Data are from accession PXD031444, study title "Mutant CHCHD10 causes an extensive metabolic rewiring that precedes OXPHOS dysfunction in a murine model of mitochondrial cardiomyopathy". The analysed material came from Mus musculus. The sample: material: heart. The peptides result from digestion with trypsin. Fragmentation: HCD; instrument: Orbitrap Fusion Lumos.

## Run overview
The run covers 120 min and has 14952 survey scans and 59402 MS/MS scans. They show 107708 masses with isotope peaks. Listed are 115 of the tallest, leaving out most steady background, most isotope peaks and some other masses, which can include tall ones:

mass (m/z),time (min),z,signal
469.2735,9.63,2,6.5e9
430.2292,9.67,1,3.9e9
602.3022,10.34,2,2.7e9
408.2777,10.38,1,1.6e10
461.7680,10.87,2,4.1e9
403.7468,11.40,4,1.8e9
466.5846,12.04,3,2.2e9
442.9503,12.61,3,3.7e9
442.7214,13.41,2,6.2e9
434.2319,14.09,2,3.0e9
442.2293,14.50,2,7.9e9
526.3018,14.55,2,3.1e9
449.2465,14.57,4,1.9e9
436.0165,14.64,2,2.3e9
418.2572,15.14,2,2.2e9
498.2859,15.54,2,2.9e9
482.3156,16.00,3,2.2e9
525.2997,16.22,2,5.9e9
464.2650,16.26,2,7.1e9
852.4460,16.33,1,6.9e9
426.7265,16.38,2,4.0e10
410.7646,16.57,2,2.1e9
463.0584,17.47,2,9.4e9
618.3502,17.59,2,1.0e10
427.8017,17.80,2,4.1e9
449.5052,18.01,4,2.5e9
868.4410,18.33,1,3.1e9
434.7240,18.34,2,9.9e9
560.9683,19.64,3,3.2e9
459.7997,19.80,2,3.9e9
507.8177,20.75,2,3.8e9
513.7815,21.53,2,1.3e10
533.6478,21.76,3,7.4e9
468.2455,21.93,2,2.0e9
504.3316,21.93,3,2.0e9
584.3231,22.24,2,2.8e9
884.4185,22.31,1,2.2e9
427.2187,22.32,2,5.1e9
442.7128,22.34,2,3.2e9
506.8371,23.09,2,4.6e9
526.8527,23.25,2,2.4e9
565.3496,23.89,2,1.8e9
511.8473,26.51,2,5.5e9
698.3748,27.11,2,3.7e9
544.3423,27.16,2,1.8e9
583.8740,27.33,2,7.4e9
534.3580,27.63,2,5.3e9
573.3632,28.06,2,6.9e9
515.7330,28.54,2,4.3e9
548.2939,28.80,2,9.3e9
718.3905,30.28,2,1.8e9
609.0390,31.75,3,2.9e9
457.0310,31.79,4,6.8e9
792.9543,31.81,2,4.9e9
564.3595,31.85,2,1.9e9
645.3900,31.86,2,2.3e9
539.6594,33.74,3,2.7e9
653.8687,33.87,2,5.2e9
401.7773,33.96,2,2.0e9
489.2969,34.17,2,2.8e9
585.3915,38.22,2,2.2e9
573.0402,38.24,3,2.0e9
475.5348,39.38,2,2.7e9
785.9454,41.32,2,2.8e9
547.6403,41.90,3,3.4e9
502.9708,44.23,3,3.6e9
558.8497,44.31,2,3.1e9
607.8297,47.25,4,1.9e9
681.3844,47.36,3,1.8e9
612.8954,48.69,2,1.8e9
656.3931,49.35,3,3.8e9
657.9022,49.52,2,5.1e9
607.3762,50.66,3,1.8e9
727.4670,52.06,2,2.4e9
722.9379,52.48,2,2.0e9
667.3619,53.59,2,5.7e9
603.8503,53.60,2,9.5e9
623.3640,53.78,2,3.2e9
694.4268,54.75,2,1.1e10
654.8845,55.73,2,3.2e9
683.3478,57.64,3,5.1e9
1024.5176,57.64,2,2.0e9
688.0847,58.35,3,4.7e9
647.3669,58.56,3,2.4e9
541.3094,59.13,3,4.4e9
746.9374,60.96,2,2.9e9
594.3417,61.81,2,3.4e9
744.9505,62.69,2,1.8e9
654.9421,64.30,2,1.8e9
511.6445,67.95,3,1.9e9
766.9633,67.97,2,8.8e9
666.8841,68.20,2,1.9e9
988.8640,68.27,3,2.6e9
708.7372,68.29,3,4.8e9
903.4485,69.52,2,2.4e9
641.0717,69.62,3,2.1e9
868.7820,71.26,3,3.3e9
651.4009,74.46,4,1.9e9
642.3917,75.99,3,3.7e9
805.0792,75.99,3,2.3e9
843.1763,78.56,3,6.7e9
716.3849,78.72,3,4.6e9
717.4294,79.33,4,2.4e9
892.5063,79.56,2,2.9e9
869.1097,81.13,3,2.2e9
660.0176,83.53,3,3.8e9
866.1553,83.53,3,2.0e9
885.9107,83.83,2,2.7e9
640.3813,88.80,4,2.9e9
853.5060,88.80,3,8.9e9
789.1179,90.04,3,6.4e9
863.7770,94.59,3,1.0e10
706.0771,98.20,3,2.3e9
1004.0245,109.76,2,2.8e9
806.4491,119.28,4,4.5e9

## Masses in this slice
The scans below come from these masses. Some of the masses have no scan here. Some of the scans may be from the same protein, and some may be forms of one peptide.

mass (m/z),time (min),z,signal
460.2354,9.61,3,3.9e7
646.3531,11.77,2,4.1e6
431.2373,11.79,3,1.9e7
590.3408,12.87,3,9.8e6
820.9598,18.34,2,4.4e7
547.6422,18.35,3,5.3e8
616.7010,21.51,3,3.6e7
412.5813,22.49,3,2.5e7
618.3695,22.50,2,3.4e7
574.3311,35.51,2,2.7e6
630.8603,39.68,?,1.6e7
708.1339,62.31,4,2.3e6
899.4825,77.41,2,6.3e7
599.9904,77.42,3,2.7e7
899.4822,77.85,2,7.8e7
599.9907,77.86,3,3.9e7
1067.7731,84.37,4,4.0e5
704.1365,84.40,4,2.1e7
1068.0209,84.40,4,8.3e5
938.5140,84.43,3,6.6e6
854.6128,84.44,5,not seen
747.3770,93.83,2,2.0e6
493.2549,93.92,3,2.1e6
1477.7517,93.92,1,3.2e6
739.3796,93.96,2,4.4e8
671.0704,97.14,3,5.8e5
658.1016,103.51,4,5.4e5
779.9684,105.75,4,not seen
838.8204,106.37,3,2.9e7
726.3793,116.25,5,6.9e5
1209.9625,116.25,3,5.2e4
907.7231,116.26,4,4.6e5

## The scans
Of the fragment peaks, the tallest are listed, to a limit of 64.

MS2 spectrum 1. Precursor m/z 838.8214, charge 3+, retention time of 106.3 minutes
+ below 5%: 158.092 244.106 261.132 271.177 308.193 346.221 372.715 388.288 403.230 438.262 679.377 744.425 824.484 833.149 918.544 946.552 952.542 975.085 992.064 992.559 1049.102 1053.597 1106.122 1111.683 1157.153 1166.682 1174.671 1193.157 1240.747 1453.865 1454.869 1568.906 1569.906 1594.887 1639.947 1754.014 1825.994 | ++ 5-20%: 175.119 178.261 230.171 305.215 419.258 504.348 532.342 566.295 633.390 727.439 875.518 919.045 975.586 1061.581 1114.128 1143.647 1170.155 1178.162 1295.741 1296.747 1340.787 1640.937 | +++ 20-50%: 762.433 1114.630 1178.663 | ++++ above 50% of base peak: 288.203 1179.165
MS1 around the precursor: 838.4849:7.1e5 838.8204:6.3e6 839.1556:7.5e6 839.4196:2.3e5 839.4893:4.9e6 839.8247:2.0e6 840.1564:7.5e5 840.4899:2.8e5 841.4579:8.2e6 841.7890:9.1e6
Annotation:
ion	m/z
y1	175.119
y2	288.203
y3	403.230
y4	566.295
y5	679.377
y6	1111.683
y8	1340.787
y9	1453.865
y9++	727.439
y10	1568.906
y11	1639.947
y14++	992.064
b1	419.258
b2	532.342
b3	633.390
b4	762.433
b5	875.518
b6	946.552
b7	1061.581
b8	1174.671
b11++	918.544
b12++	975.085
b14++	1114.128
y1-NH3	158.092
y2-NH3	271.177
b4-H2O	744.425
a2	504.348
p-NH3+++	833.149
int. K[TMTpro]IYD	824.484
intact tag	305.215
b11++ isotope	919.045
b12++ isotope	975.586
y14++ isotope	992.559
b14++ isotope	1114.630
y9 isotope	1454.869
y10 isotope	1569.906
y11 isotope	1640.937
Rank 1: [TMTpro]-NITEIADLTQK[TMTpro]IYDLR
Probability: 99%
Source protein: Troponin I, cardiac muscle (Tnni3, P48787)

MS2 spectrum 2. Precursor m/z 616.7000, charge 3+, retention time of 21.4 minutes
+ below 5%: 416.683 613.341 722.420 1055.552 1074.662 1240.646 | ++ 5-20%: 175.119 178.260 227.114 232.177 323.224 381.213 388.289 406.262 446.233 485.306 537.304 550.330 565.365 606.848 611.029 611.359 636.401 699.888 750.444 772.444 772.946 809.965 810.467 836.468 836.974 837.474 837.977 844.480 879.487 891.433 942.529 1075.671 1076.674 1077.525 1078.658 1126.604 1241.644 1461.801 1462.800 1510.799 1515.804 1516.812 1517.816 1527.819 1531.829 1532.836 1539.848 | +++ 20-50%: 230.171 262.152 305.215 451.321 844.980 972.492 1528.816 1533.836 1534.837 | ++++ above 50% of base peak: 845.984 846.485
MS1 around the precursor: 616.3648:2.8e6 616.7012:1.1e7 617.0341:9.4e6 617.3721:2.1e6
Annotation:
ion	m/z
y1	451.321
y2	565.365
y3	636.401
y4	750.444
y5	879.487
b1	406.262
b2	537.304
b3++	485.306
b5++	606.848
p-NH3+++	611.029
intact tag	305.215
p-NH3+++ isotope	611.359
Rank 1: [TMTpro]-TMK[TMTpro]ENANK[TMTpro]
Probability: 90%
Source protein: S-methyl-5'-thioadenosine phosphorylase (Mtap, Q9CQ65)

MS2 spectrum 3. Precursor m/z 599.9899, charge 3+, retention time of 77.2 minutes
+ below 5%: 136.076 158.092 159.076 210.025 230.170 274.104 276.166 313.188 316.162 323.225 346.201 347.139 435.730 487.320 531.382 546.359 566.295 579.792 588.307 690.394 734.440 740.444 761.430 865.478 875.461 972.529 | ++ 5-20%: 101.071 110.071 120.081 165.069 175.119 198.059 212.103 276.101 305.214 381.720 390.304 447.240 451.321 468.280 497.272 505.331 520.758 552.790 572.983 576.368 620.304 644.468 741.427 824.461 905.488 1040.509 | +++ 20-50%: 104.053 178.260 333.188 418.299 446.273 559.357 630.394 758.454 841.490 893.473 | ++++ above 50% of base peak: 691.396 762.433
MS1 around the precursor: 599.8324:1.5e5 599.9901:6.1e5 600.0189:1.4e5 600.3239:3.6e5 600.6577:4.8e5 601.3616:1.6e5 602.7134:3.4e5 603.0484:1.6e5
Annotation:
ion	m/z
y1	175.119
y2	276.166
y3	333.188
y4	446.273
y5	559.357
y6	630.394
y7	758.454
y8	905.488
b1	418.299
b2	505.331
b3	576.368
b4	691.396
b5	762.433
b6	893.473
b7	1040.509
y1-NH3	158.092
y3-NH3	316.162
y7-H2O	740.444
y7-NH3	741.427
y8-CH4SO	841.490
y9-CH4SO	972.529
b2-H2O	487.320
b6-H2O	875.461
a1	390.304
a5	734.440
a6	865.478
int. SA	159.076
int. SAD	274.104
int. M[Oxidation]Q	276.101
int. QAL	313.188
int. M[Oxidation]QA	347.139
immonium Q	101.071
immonium M	104.053
intact tag	305.214
Rank 1: [TMTpro]-ISADAMM[Oxidation]QALLGTR
Probability: 99%
Source protein: Troponin I, cardiac muscle (Tnni3, P48787)

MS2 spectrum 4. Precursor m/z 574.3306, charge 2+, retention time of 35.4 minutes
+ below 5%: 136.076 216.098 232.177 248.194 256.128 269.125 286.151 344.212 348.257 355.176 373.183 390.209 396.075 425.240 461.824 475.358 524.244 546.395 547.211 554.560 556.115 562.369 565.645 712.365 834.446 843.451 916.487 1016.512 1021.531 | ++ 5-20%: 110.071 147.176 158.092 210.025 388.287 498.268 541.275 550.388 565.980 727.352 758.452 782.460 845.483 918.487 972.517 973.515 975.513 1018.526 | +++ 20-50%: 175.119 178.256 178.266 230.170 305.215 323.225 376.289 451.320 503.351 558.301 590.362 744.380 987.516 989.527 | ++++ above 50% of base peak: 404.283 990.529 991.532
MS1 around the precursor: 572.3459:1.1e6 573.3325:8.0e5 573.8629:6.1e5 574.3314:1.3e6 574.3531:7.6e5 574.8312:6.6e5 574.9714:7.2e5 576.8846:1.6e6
Annotation:
ion	m/z
y1	175.119
y3	390.209
y5	558.301
y6	744.380
b1	404.283
b2	590.362
b4	758.452
b5	845.483
y1-NH3	158.092
y2-NH3	286.151
y3-NH3	373.183
y5-NH3	541.275
y6-NH3	727.352
a1	376.289
a2	562.369
int. PAS	256.128
int. WPA	355.176
intact tag	305.215
Rank 1: [TMTpro]-VWPASQR
Probability: 99%
Source protein: Ceramide transfer protein (Cert1, Q9EQG9)

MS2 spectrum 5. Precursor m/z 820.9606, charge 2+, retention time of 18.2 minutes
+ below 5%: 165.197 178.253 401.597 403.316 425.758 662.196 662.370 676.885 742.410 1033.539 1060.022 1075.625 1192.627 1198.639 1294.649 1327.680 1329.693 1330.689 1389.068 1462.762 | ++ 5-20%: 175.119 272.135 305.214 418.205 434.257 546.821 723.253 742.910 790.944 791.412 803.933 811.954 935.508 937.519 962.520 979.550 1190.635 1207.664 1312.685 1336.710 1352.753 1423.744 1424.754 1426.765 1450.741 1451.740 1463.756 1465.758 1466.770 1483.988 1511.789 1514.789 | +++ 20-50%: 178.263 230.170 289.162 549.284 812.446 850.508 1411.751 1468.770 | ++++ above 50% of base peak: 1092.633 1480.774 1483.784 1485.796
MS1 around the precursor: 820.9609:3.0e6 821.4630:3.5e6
Annotation:
ion	m/z
y1	175.119
y2	289.162
y3	418.205
y4	850.508
y4++	425.758
y5	979.550
y6	1092.633
y6++	546.821
y7	1207.664
b1	434.257
b2	549.284
b3	662.370
b4	791.412
b6	1352.753
b6++	676.885
y2-NH3	272.135
y5-NH3	962.520
y7-NH3	1190.635
p-H2O++	811.954
p-NH3++	812.446
intact tag	305.214
Rank 1: [TMTpro]-EDIEK[TMTpro]ENR
Probability: 99%
Source protein: Troponin I, cardiac muscle (Tnni3, P48787)

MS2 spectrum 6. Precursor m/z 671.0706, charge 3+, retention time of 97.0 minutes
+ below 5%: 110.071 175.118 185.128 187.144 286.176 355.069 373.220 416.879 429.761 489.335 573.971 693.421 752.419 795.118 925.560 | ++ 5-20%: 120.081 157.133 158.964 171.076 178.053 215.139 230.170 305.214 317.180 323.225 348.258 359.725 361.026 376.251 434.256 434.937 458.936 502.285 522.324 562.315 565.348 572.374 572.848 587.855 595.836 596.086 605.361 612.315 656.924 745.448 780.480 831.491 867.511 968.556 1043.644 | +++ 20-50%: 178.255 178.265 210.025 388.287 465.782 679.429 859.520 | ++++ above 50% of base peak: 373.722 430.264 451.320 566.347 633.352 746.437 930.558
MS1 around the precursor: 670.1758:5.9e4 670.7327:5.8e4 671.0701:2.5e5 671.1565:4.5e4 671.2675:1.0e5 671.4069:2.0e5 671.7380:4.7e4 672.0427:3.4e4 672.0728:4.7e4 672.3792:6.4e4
Annotation:
ion	m/z
y1	451.320
y2	566.347
y3	679.429
y4	780.480
y5	867.511
y6	968.556
b1	434.256
b2	562.315
b3	633.352
b4	746.437
b5	859.520
b6	930.558
b7	1043.644
a3	605.361
int. AI-CO	157.133
int. AI	185.128
int. LT-CO	187.144
int. LT	215.139
int. ALT	286.176
intact tag	305.214
Rank 1: [TMTpro]-EQAILALTSTLDK[TMTpro]
Probability: 99%
Source protein: Protein OS-9 (Os9, Q8K2C7)

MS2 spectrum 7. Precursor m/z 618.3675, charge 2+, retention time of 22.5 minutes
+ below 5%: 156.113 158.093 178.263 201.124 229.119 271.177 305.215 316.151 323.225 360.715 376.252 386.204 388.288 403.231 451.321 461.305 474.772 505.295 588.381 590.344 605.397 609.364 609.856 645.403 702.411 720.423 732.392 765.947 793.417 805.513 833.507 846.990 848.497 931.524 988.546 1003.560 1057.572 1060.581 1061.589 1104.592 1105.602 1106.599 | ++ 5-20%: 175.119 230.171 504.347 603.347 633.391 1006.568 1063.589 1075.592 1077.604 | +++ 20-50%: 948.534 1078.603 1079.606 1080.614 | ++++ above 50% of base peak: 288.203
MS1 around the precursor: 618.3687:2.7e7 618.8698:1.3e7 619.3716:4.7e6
Annotation:
ion	m/z
y1	175.119
y2	288.203
y3	403.231
y5	603.347
y6	732.392
b2	504.347
b3	633.391
b4	720.423
b4++	360.715
b5	833.507
b6	948.534
b6++	474.772
y1-NH3	158.093
y2-NH3	271.177
y3-NH3	386.204
b4-H2O	702.411
a3	605.397
a5	805.513
p-H2O++	609.364
p-NH3++	609.856
int. SL	201.124
int. LD	229.119
int. SLD	316.151
intact tag	305.215
Rank 1: AK[TMTpro]ESLDLR
Probability: 99%
Source protein: Troponin I, cardiac muscle (Tnni3, P48787)

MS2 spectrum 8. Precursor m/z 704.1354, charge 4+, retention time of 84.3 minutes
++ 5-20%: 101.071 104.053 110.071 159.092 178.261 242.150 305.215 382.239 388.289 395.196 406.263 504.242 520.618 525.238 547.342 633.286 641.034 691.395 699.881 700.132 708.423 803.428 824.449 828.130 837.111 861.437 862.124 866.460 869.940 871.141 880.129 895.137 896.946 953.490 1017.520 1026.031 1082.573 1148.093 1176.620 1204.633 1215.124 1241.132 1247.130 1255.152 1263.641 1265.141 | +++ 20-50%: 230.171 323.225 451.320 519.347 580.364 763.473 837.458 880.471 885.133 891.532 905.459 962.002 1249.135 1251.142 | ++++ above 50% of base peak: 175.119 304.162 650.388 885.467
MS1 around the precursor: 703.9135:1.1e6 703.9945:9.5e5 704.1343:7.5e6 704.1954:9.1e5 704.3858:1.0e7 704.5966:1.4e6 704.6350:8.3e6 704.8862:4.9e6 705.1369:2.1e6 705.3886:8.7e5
Annotation:
ion	m/z
y1	175.119
y2	304.162
y4	504.242
y5	633.286
y6++	395.196
y8++	525.238
y11++	869.940
y12++	905.459
y13++	962.002
y14++	1026.031
y15++	1082.573
y16++	1148.093
y17++	1204.633
y17+++	803.428
b1	406.263
b2	519.347
b3	650.388
b4	763.473
b5	891.532
b16+++	837.458
b17+++	880.471
y12-NH3++	896.946
y13-NH3++	953.490
y14-NH3++	1017.520
p-NH3++++	699.881
int. LQ	242.150
immonium Q	101.071
immonium M	104.053
intact tag	305.215
p-NH3++++ isotope	700.132
Rank 1: [TMTpro]-TLMLQIAK[TMTpro]QEMEREAEER
Probability: 99%
Source protein: Troponin I, cardiac muscle (Tnni3, P48787)

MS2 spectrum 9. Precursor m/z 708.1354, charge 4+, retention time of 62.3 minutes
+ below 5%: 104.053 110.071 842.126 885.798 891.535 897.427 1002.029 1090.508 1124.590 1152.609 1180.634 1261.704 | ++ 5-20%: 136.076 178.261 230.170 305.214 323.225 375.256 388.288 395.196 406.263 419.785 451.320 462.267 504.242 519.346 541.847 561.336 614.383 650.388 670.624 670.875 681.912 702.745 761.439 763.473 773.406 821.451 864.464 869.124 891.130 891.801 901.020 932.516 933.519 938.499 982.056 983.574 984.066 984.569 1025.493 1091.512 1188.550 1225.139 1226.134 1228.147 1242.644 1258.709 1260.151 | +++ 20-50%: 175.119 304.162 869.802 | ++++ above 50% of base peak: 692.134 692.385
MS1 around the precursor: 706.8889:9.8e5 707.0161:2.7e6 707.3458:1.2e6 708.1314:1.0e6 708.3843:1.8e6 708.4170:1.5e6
Against scan 8, the neutral mass is about 16.00 Da heavier. Shared peaks include scan 8's b2, b3, b4, b5, y1, y2, y4 and y6++. Shifted by that mass, divided by the ion's charge: that scan's b17+++ to 885.798.
Annotation:
ion	m/z
y1	175.119
y2	304.162
y4	504.242
y6++	395.196
b1	406.263
b2	519.346
b3	650.388
b4	763.473
b5	891.535
b17+++	885.798
p-CH4SO++++	692.134
immonium M	104.053
intact tag	305.214
p-CH4SO++++ isotope	692.385
Rank 1: [TMTpro]-TLMLQIAK[TMTpro]QEM[Oxidation]EREAEER
Probability: 99%
Source protein: Troponin I, cardiac muscle (Tnni3, P48787)

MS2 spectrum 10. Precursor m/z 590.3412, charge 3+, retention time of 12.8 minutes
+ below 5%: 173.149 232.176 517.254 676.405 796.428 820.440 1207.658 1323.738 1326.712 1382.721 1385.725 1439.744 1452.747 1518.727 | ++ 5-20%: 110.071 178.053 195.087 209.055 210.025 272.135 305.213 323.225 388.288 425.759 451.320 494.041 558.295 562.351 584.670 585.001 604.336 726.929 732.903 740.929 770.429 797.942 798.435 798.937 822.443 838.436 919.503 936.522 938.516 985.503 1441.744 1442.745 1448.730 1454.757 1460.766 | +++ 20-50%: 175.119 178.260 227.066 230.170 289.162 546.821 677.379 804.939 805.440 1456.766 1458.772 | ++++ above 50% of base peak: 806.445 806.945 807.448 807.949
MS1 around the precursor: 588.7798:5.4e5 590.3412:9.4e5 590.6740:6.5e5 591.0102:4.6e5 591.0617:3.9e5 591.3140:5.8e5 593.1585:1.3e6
Against scan 5, this peptide measures about 128.10 Da heavier. The peaks in common include scan 5's y1, y2, y4++, y6++ and y7. Moved by the same mass, divided by the ion's charge: that scan's b1 to 562.351 (b2 here), b2 to 677.379 (b3 here), b4 to 919.503 (b5 here), b6++ to 740.929 (b7++ here).
Annotation:
ion	m/z
y1	175.119
y2	289.162
y4++	425.759
y6++	546.821
y7	1207.658
y7++	604.336
b2	562.351
b3	677.379
b5	919.503
b6++	676.405
b7++	740.929
b8++	797.942
y2-NH3	272.135
p-NH3+++	584.670
intact tag	305.213
p-NH3+++ isotope	585.001
Rank 1: K[TMTpro]EDIEK[TMTpro]ENR
Probability: 80%
Competing matches: another sequence or form (20%)
Source protein: Troponin I, cardiac muscle (Tnni3, P48787), if the peptide is right

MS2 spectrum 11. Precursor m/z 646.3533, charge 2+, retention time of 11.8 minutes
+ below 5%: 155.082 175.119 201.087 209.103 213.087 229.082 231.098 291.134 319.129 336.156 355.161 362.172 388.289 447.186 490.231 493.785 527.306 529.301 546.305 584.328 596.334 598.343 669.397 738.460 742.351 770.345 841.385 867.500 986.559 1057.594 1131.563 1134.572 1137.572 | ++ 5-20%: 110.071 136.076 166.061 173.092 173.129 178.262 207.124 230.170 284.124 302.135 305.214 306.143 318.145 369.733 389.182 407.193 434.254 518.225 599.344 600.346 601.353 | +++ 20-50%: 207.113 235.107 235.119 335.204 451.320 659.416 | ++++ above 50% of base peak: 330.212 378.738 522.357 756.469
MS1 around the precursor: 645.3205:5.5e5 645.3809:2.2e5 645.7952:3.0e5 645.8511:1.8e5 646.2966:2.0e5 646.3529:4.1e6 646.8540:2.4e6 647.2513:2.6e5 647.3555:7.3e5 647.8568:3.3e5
Annotation:
ion	m/z
y1	451.320
y2	522.357
y3	659.416
y4	756.469
y4++	378.738
y6	986.559
y6++	493.785
y7	1057.594
y7++	529.301
b2	235.107
b3	306.143
b4	407.193
b7	770.345
b8	841.385
y4-H2O	738.460
y5-H2O	867.500
y5-H2O++	434.254
b4-H2O	389.182
b5-H2O	518.225
a2	207.113
a7	742.351
int. AT-H2O	155.082
int. AT	173.092
int. PH-CO	207.124
int. HA	209.103
int. TE-H2O	213.087
int. TE	231.098
int. PH	235.119
int. ATE-H2O	284.124
int. ATE	302.135
int. YAT-H2O	318.145
int. YAT	336.156
immonium H	110.071
immonium Y	136.076
intact tag	305.214
Rank 1: AYATEPHAK[TMTpro]
Probability: 99%
Source protein: Troponin I, cardiac muscle (Tnni3, P48787)

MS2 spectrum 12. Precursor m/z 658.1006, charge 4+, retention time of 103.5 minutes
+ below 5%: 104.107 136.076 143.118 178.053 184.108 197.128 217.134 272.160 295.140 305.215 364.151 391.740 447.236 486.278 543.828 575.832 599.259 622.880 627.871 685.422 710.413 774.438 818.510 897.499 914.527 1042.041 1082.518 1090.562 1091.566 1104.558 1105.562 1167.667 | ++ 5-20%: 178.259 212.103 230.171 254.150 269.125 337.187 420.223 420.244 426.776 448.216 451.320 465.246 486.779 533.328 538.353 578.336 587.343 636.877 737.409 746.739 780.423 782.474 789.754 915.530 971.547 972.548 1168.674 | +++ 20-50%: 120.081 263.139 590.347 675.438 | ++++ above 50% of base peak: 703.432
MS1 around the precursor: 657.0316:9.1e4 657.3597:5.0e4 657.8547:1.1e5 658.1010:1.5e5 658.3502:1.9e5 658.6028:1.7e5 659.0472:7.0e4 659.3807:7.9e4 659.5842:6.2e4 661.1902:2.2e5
Annotation:
ion	m/z
y2	263.139
y8	1082.518
b2++	426.776
b4++	543.828
b5++	587.343
b6++	636.877
b7++	710.413
b8++	774.438
b13+++	746.739
b14+++	789.754
b5-H2O++	578.336
b6-H2O++	627.871
immonium F	120.081
immonium Y	136.076
intact tag	305.215
Rank 1: [TMTpro]-K[TMTpro]DFSSVFQYLREEEPF
Probability: 99%
Source protein: 3-hydroxyisobutyrate dehydrogenase, mitochondrial (Hibadh, Q99L13)

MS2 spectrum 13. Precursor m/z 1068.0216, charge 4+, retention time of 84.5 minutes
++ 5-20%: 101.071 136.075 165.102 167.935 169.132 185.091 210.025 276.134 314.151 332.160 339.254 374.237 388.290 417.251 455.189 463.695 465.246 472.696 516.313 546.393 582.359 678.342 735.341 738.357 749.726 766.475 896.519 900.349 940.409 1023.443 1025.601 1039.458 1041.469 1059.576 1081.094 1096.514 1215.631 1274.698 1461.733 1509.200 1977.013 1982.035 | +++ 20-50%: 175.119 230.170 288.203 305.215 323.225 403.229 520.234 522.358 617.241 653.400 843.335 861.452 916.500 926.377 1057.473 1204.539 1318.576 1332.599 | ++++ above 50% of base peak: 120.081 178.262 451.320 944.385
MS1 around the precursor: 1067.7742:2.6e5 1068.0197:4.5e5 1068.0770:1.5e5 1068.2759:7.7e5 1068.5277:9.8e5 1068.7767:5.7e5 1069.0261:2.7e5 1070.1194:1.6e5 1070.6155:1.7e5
Annotation:
ion	m/z
y1	451.320
y2	522.358
y3	653.400
y4	766.475
y7	1025.601
b1	465.246
b3	738.357
b5	940.409
b6	1041.469
b7	1204.539
b8	1318.576
b17++	1096.514
b6-H2O	1023.443
immonium Q	101.071
immonium F	120.081
immonium Y	136.075
intact tag	305.215
Rank 1: [TMTpro]-C[Carbamidomethyl]WSSDTYNPVPGVMHGVPSSNNYQGGFGTTLMAK[TMTpro] via the M+1 peak
Probability: 85%
Competing matches: another sequence or form (15%)
Source protein: 3-hydroxyisobutyrate dehydrogenase, mitochondrial (Hibadh, Q99L13)

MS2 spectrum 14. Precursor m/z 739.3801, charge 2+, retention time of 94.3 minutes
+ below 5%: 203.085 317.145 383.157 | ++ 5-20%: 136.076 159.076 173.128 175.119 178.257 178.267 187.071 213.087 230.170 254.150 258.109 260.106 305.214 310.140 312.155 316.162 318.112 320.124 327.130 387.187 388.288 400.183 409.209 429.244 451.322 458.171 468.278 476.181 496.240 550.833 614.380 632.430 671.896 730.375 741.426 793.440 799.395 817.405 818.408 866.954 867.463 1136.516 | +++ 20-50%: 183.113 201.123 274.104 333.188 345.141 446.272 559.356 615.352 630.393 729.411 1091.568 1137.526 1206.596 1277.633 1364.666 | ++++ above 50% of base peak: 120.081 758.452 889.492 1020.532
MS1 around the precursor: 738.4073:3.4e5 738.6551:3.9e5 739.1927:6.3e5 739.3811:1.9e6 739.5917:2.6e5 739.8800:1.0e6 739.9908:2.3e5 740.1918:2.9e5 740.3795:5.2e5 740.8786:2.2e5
Against scan 3, the neutral mass is about 320.20 Da lighter. Recurring here: scan 3's y1, y3, y4, y5, y6 and y7.
Annotation:
ion	m/z
y1	175.119
y3	333.188
y4	446.272
y5	559.356
y6	630.393
y7	758.452
y8	889.492
y9	1020.532
y10	1091.568
y11	1206.596
y12	1277.633
y13	1364.666
b2	201.123
b4	387.187
y3-NH3	316.162
y4-NH3	429.244
y7-NH3	741.426
b2-H2O	183.113
b3-H2O	254.150
a2	173.128
p-H2O++	730.375
int. SA	159.076
int. AD	187.071
int. AM	203.085
int. ADA	258.109
int. MQ	260.106
int. SAD	274.104
int. DAM	318.112
int. SADA	345.141
Rank 1: ISADAMMQALLGTR
Probability: 99%
Source protein: Troponin I, cardiac muscle (Tnni3, P48787)

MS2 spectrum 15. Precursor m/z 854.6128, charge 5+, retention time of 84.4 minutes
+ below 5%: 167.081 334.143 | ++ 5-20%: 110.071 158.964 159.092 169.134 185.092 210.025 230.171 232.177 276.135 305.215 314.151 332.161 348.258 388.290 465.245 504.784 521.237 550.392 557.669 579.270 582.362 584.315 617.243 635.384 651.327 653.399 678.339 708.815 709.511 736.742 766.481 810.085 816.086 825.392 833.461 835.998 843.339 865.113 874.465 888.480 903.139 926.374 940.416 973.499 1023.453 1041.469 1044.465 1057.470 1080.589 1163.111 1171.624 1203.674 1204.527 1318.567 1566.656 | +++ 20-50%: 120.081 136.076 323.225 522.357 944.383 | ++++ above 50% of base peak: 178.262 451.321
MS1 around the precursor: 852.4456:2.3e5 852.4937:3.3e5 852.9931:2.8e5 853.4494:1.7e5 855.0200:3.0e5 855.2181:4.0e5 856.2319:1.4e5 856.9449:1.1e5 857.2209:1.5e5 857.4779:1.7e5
Annotation:
ion	m/z
y1	451.321
y2	522.357
y3	653.399
y4	766.481
b1	465.245
b2	651.327
b4	825.392
b5	940.416
b6	1041.469
b7	1204.527
b8	1318.567
y3-H2O	635.384
b6-H2O	1023.453
int. PGVMHG	579.270
immonium H	110.071
immonium F	120.081
immonium Y	136.076
immonium W	159.092
intact tag	305.215
Rank 1: [TMTpro]-C[Carbamidomethyl]WSSDTYNPVPGVMHGVPSSN[Deamidated]NYQGGFGTTLMAK[TMTpro]
Probability: 35%
Competing matches: [TMTpro]-C[Carbamidomethyl]WSSDTYNPVPGVMHGVPSSNN[Deamidated]YQGGFGTTLMAK[TMTpro] (35%); [TMTpro]-C[Carbamidomethyl]WSSDTYNPVPGVMHGVPSSNNYQ[Deamidated]GGFGTTLMAK[TMTpro] (10%); [TMTpro]-C[Carbamidomethyl]WSSDTYNPVPGVMHGVPSSNNYQGGFGTTLMAK[TMTpro] via the M+1 peak (5%); another sequence or form (15%)
Source protein: 3-hydroxyisobutyrate dehydrogenase, mitochondrial (Hibadh, Q99L13)

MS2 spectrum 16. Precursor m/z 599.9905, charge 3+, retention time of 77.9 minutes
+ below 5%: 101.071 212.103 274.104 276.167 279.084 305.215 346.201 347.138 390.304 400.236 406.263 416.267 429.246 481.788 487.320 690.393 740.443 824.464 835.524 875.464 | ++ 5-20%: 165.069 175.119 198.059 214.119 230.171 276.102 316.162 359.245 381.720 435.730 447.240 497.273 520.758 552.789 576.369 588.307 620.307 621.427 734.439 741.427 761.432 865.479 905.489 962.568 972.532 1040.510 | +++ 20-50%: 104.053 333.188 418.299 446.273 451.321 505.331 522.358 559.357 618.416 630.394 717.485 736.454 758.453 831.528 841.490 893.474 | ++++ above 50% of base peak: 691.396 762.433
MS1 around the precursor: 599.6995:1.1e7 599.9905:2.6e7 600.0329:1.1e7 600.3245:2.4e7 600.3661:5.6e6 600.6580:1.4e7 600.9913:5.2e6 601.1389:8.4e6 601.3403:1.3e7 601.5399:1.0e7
Same precursor as scan 3. Recurring here: scan 3's y1, y2, y3, y4, y5, y6, y7 and y8.
Annotation:
ion	m/z
y1	175.119
y2	276.167
y3	333.188
y4	446.273
y5	559.357
y6	630.394
y7	758.453
y8	905.489
b1	418.299
b2	505.331
b3	576.369
b4	691.396
b5	762.433
b6	893.474
b7	1040.510
y3-NH3	316.162
y4-NH3	429.246
y7-H2O	740.443
y7-NH3	741.427
y8-CH4SO	841.490
y9-CH4SO	972.532
b2-H2O	487.320
b6-H2O	875.464
a1	390.304
a5	734.439
a6	865.479
int. SAD	274.104
int. M[Oxidation]Q	276.102
int. MM[Oxidation]	279.084
int. M[Oxidation]QA	347.138
immonium Q	101.071
immonium M	104.053
intact tag	305.215
Rank 1: [TMTpro]-ISADAMM[Oxidation]QALLGTR
Probability: 99%
Source protein: Troponin I, cardiac muscle (Tnni3, P48787)
Probable second peptide in the scan: [TMTpro]-TVIVNMVDVAK[TMTpro] [z=3] - y1 451.321, y2 522.358, b3 618.416, y3 621.427, b4 717.485, y4 736.454, b5 831.528, y5 835.524, b6 962.568

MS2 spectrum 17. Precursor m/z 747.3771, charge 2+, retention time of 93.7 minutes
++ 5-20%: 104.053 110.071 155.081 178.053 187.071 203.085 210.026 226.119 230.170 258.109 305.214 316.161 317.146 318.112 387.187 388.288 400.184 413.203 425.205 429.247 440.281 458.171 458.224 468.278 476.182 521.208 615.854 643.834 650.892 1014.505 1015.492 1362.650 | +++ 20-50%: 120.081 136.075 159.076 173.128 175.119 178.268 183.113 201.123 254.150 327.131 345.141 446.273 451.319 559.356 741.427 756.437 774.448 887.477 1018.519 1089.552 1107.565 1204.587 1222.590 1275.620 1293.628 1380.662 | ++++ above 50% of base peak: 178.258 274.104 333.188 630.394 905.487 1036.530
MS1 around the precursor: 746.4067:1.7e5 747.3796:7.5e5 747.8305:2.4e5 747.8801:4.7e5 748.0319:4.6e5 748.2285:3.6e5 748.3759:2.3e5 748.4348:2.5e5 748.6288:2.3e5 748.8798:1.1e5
Against scan 3, the neutral mass is about 304.21 Da lighter. Recurring here: scan 3's y1, y3, y4, y5, y6 and y8. Shifted by that mass: that scan's b2 to 201.123, b4 to 387.187, b5 to 458.224.
Annotation:
ion	m/z
y1	175.119
y3	333.188
y4	446.273
y5	559.356
y6	630.394
y8	905.487
y9	1036.530
y10	1107.565
y11	1222.590
y12	1293.628
y13	1380.662
b2	201.123
b4	387.187
b5	458.224
y3-NH3	316.161
y4-NH3	429.247
y7-NH3	741.427
y8-H2O	887.477
y9-H2O	1018.519
y10-H2O	1089.552
y11-H2O	1204.587
y12-H2O	1275.620
y13-H2O	1362.650
b2-H2O	183.113
b3-H2O	254.150
a2	173.128
int. SA	159.076
int. AD	187.071
int. AM	203.085
int. ADA	258.109
int. SAD	274.104
int. DAM	318.112
int. SADA	345.141
immonium M	104.053
Rank 1: ISADAMM[Oxidation]QALLGTR
Probability: 99%
Source protein: Troponin I, cardiac muscle (Tnni3, P48787)

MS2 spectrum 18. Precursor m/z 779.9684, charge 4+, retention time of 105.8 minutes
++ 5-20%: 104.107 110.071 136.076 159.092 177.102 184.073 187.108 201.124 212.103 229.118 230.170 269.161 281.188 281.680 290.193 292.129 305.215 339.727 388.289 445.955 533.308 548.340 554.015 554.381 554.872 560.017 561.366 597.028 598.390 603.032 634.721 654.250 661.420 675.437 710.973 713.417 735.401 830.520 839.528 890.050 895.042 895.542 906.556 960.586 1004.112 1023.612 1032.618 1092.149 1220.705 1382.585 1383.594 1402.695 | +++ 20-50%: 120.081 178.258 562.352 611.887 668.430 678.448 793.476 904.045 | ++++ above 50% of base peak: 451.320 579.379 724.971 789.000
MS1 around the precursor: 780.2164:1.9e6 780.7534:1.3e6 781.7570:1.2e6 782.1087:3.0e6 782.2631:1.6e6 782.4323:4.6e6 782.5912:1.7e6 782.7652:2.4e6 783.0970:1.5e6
Annotation:
ion	m/z
y1	451.320
y2	579.379
y2++	290.193
y3	678.448
y3++	339.727
y4	793.476
y5	906.556
b2	562.352
b2++	281.680
b3	675.437
b5++	611.887
b6++	668.430
b6+++	445.955
b7++	724.971
b8++	789.000
b9++	839.528
b9+++	560.017
b10++	904.045
b10+++	603.032
b11++	960.586
b12++	1004.112
b13++	1032.618
y2-H2O	561.366
y3-NH3	661.420
b9-H2O++	830.520
b10-H2O++	895.042
b13-H2O++	1023.612
int. LS	201.124
int. DL	229.118
int. SGF	292.129
int. K[TMTpro]D	548.340
immonium F	120.081
intact tag	305.215
b10-H2O++ isotope	895.542
Rank 1: K[TMTpro]ELK[TMTpro]DLLQTELSGFLDVQK[TMTpro]
Probability: 85%
Competing matches: [TMTpro]-KELK[TMTpro]DLLQTELSGFLDVQK[TMTpro] (15%)
Source protein: Protein S100-A1 (S100a1, P56565)

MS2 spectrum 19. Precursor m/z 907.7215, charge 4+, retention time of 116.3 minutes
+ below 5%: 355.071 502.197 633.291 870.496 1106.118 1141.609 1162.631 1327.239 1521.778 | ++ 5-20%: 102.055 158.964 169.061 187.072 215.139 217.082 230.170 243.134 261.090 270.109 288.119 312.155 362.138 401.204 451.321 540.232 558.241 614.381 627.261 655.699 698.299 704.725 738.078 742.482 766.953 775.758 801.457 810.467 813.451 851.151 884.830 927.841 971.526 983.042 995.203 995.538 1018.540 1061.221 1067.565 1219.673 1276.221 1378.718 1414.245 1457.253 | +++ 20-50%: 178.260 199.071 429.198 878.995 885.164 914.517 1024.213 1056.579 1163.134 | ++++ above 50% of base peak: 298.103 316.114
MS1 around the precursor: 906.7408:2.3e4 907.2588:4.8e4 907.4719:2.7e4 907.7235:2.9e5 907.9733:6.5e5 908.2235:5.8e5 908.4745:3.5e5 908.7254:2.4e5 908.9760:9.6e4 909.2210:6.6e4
Annotation:
ion	m/z
y1	451.321
y2	614.381
y8++	766.953
y9++	810.467
y10++	878.995
y11++	914.517
y12++	983.042
y12+++	655.699
y13++	1056.579
y13+++	704.725
y14++	1106.118
y15++	1163.134
y15+++	775.758
y16++	1219.673
y16+++	813.451
y17++	1276.221
y17+++	851.151
y18+++	884.830
y19+++	927.841
y20+++	971.526
y21+++	995.203
y22+++	1024.213
b2	187.072
b3	316.114
b4	429.198
b5	558.241
y9-H2O++	801.457
b2-H2O	169.061
b3-H2O	298.103
b5-H2O	540.232
b6-H2O	627.261
b7-H2O	698.299
a3	288.119
immonium E	102.055
y18+++ isotope	885.164
y21+++ isotope	995.538
Rank 1: [Acetyl]-GSELESAMETLINVFHAHSGQEGDK[TMTpro]YK[TMTpro]
Probability: 90%
Source protein: Protein S100-A1 (S100a1, P56565)

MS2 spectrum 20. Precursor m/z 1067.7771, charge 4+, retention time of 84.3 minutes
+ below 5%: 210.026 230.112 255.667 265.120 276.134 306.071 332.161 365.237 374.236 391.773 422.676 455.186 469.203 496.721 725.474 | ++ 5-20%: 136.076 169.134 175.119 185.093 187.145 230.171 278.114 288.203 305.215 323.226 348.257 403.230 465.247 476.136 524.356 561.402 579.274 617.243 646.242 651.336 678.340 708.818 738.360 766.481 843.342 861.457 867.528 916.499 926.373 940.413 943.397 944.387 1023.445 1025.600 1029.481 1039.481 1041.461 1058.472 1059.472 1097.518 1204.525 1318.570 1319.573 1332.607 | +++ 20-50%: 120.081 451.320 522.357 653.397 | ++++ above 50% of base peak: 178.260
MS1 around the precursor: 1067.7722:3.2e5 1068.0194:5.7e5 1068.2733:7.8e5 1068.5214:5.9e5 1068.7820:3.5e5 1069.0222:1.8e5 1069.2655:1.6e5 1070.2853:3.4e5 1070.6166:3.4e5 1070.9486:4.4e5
Annotation:
ion	m/z
y1	451.320
y2	522.357
y3	653.397
y4	766.481
y5	867.528
y7	1025.600
b1	465.247
b3	738.360
b5	940.413
b6	1041.461
b7	1204.525
b8	1318.570
b6-H2O	1023.445
int. PS	185.093
int. TY	265.120
int. YN	278.114
int. PGVMHG	579.274
immonium F	120.081
immonium Y	136.076
intact tag	305.215
b8 isotope	1319.573
Rank 1: [TMTpro]-C[Carbamidomethyl]WSSDTYNPVPGVMHGVPSSNNYQGGFGTTLMAK[TMTpro]
Probability: 90%
Source protein: 3-hydroxyisobutyrate dehydrogenase, mitochondrial (Hibadh, Q99L13)

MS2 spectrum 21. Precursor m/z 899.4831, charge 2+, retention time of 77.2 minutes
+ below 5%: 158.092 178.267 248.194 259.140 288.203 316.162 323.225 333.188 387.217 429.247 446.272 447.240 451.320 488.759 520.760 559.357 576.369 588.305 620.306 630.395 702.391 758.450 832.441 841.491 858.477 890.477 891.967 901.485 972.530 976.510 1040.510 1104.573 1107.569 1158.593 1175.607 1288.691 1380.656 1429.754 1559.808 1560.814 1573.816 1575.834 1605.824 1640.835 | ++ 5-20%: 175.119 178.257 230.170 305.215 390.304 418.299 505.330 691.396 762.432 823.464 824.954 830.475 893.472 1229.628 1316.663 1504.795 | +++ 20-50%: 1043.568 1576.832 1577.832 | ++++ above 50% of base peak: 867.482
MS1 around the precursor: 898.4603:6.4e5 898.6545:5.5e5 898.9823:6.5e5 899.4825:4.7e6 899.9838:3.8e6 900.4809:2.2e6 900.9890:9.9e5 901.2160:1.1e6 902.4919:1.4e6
The same neutral mass as scan 16, at another charge. The peaks in common include that scan's b6, b7, y1, y3, y4, y5, y6 and y7.
Annotation:
ion	m/z
y1	175.119
y3	333.188
y4	446.272
y5	559.357
y6	630.395
y7	758.450
y10	1107.569
y13	1380.656
b1	418.299
b2	505.330
b3	576.369
b4	691.396
b5	762.432
b6	893.472
b7	1040.510
y1-NH3	158.092
y2-NH3	259.140
y3-NH3	316.162
y4-NH3	429.247
y8-CH4SO	841.491
y9-CH4SO	972.530
y10-CH4SO	1043.568
y11-CH4SO	1158.593
y12-CH4SO	1229.628
y13-CH4SO	1316.663
b7-CH4SO	976.510
b8-CH4SO	1104.573
b9-CH4SO	1175.607
b10-CH4SO	1288.691
b12-H2O	1504.795
b13-H2O	1605.824
a1	390.304
p-CH4SO++	867.482
p-H2O++	890.477
intact tag	305.215
Rank 1: [TMTpro]-ISADAMM[Oxidation]QALLGTR
Probability: 99%
Source protein: Troponin I, cardiac muscle (Tnni3, P48787)

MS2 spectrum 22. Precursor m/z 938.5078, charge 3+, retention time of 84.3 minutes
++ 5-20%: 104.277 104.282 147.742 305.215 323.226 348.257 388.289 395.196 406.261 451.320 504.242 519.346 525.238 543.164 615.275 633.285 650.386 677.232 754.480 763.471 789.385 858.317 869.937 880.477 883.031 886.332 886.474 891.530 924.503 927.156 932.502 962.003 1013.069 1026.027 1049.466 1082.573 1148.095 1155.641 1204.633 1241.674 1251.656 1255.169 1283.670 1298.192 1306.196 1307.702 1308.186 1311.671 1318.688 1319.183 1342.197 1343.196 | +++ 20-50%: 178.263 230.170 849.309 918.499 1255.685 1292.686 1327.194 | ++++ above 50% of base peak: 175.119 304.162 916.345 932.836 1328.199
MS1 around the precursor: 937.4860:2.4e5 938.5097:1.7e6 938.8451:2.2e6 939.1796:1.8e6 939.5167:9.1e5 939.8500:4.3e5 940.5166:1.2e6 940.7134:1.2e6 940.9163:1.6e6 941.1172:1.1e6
The same neutral mass as scan 8, in a different charge state and at about the same time. The peaks in common include scan 8's y6++, y8++, y11++, y13++, y14++, y15++, y16++ and y17++.
Annotation:
ion	m/z
y1	175.119
y2	304.162
y4	504.242
y5	633.285
y6	789.385
y6++	395.196
y8	1049.466
y8++	525.238
y11++	869.937
y13++	962.003
y14++	1026.027
y15++	1082.573
y16++	1148.095
y17++	1204.633
b1	406.261
b2	519.346
b3	650.386
b4	763.471
b5	891.530
b8++	754.480
b10++	883.031
b12++	1013.069
b14++	1155.641
b16++	1255.685
y5-H2O	615.275
p-H2O+++	932.502
p-NH3+++	932.836
intact tag	305.215
Rank 1: [TMTpro]-TLMLQIAK[TMTpro]QEMEREAEER
Probability: 99%
Source protein: Troponin I, cardiac muscle (Tnni3, P48787)

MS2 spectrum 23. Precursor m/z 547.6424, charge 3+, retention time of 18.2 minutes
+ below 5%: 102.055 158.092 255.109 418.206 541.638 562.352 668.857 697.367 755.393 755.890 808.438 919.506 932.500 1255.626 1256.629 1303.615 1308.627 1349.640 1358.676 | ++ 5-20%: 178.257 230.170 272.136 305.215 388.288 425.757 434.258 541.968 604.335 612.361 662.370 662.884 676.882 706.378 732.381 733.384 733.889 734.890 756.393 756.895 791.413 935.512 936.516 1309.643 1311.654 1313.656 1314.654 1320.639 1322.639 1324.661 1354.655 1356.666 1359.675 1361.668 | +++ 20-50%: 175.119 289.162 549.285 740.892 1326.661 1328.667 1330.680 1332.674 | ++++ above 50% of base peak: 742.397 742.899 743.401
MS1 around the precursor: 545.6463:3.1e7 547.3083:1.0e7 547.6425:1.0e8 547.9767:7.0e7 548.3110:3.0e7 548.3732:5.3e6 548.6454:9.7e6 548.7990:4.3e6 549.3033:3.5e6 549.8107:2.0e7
The same neutral mass as scan 5, in a different charge state and at about the same time. The peaks in common include that scan's b2, b3, b4, b6++, y1, y2, y3 and y4++.
Annotation:
ion	m/z
y1	175.119
y2	289.162
y3	418.206
y4++	425.757
y7++	604.335
b1	434.258
b2	549.285
b3	662.370
b4	791.413
b5++	612.361
b6++	676.882
y1-NH3	158.092
y2-NH3	272.136
p-H2O+++	541.638
p-NH3+++	541.968
immonium E	102.055
intact tag	305.215
Rank 1: [TMTpro]-EDIEK[TMTpro]ENR
Probability: 99%
Source protein: Troponin I, cardiac muscle (Tnni3, P48787)

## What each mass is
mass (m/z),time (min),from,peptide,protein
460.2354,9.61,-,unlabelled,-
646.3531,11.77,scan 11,AYATEPHAK[TMTpro],Tnni3
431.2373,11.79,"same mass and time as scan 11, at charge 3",AYATEPHAK[TMTpro],Tnni3
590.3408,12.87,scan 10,K[TMTpro]EDIEK[TMTpro]ENR (uncertain),"Tnni3, if the peptide is right"
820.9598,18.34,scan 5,[TMTpro]-EDIEK[TMTpro]ENR,Tnni3
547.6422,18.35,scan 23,[TMTpro]-EDIEK[TMTpro]ENR,Tnni3
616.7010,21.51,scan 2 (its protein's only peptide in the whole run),[TMTpro]-TMK[TMTpro]ENANK[TMTpro],Mtap (rests on one peptide)
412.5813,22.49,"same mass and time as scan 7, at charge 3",AK[TMTpro]ESLDLR,Tnni3
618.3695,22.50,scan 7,AK[TMTpro]ESLDLR,Tnni3
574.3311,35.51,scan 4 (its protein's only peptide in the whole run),[TMTpro]-VWPASQR,Cert1 (rests on one peptide)
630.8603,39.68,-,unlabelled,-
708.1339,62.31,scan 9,[TMTpro]-TLMLQIAK[TMTpro]QEM[Oxidation]EREAEER,Tnni3
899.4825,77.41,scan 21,[TMTpro]-ISADAMM[Oxidation]QALLGTR,Tnni3
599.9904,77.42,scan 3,[TMTpro]-ISADAMM[Oxidation]QALLGTR,Tnni3
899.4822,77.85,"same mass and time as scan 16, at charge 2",[TMTpro]-ISADAMM[Oxidation]QALLGTR,Tnni3
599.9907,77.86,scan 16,[TMTpro]-ISADAMM[Oxidation]QALLGTR,Tnni3
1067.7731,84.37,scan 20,[TMTpro]-C[Carbamidomethyl]WSSDTYNPVPGVMHGVPSSNNYQGGFGTTLMAK[TMTpro],Hibadh
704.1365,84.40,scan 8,[TMTpro]-TLMLQIAK[TMTpro]QEMEREAEER,Tnni3
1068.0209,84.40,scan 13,[TMTpro]-C[Carbamidomethyl]WSSDTYNPVPGVMHGVPSSNNYQGGFGTTLMAK[TMTpro] via the M+1 peak,Hibadh
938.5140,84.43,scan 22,[TMTpro]-TLMLQIAK[TMTpro]QEMEREAEER,Tnni3
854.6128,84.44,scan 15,[TMTpro]-C[Carbamidomethyl]WSSDTYNPVPGVMHGVPSSN[Deamidated]NYQGGFGTTLMAK[TMTpro] (uncertain),Hibadh
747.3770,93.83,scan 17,ISADAMM[Oxidation]QALLGTR,Tnni3
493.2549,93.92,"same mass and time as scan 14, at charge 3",ISADAMMQALLGTR,Tnni3
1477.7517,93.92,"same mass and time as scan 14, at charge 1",ISADAMMQALLGTR,Tnni3
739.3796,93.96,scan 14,ISADAMMQALLGTR,Tnni3
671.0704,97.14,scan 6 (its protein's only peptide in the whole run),[TMTpro]-EQAILALTSTLDK[TMTpro],Os9 (rests on one peptide)
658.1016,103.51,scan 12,[TMTpro]-K[TMTpro]DFSSVFQYLREEEPF,Hibadh
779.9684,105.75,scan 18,K[TMTpro]ELK[TMTpro]DLLQTELSGFLDVQK[TMTpro] (site uncertain),S100a1
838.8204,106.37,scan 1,[TMTpro]-NITEIADLTQK[TMTpro]IYDLR,Tnni3
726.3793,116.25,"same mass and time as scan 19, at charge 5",[Acetyl]-GSELESAMETLINVFHAHSGQEGDK[TMTpro]YK[TMTpro],S100a1
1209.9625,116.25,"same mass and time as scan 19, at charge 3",[Acetyl]-GSELESAMETLINVFHAHSGQEGDK[TMTpro]YK[TMTpro],S100a1
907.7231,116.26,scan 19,[Acetyl]-GSELESAMETLINVFHAHSGQEGDK[TMTpro]YK[TMTpro],S100a1

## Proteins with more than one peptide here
- Scans 1, 3, 5, 7, 8, 9, 11, 14, 16, 17, 21, 22 and 23: 6 peptides of Troponin I, cardiac muscle (Tnni3, P48787). These scans cover residues 29-37, 52-69, 122-137, 150-171 and 180-187 of its 211 residues. Scan 10 may belong here too.
- Scans 12, 13, 15 and 20: 2 peptides of 3-hydroxyisobutyrate dehydrogenase, mitochondrial (Hibadh, Q99L13). These scans cover residues 250-283 and 320-335 of its 335 residues.
- Scans 18 and 19: 2 peptides of Protein S100-A1 (S100a1, P56565). These scans cover residues 2-28 and 32-50 of its 94 residues.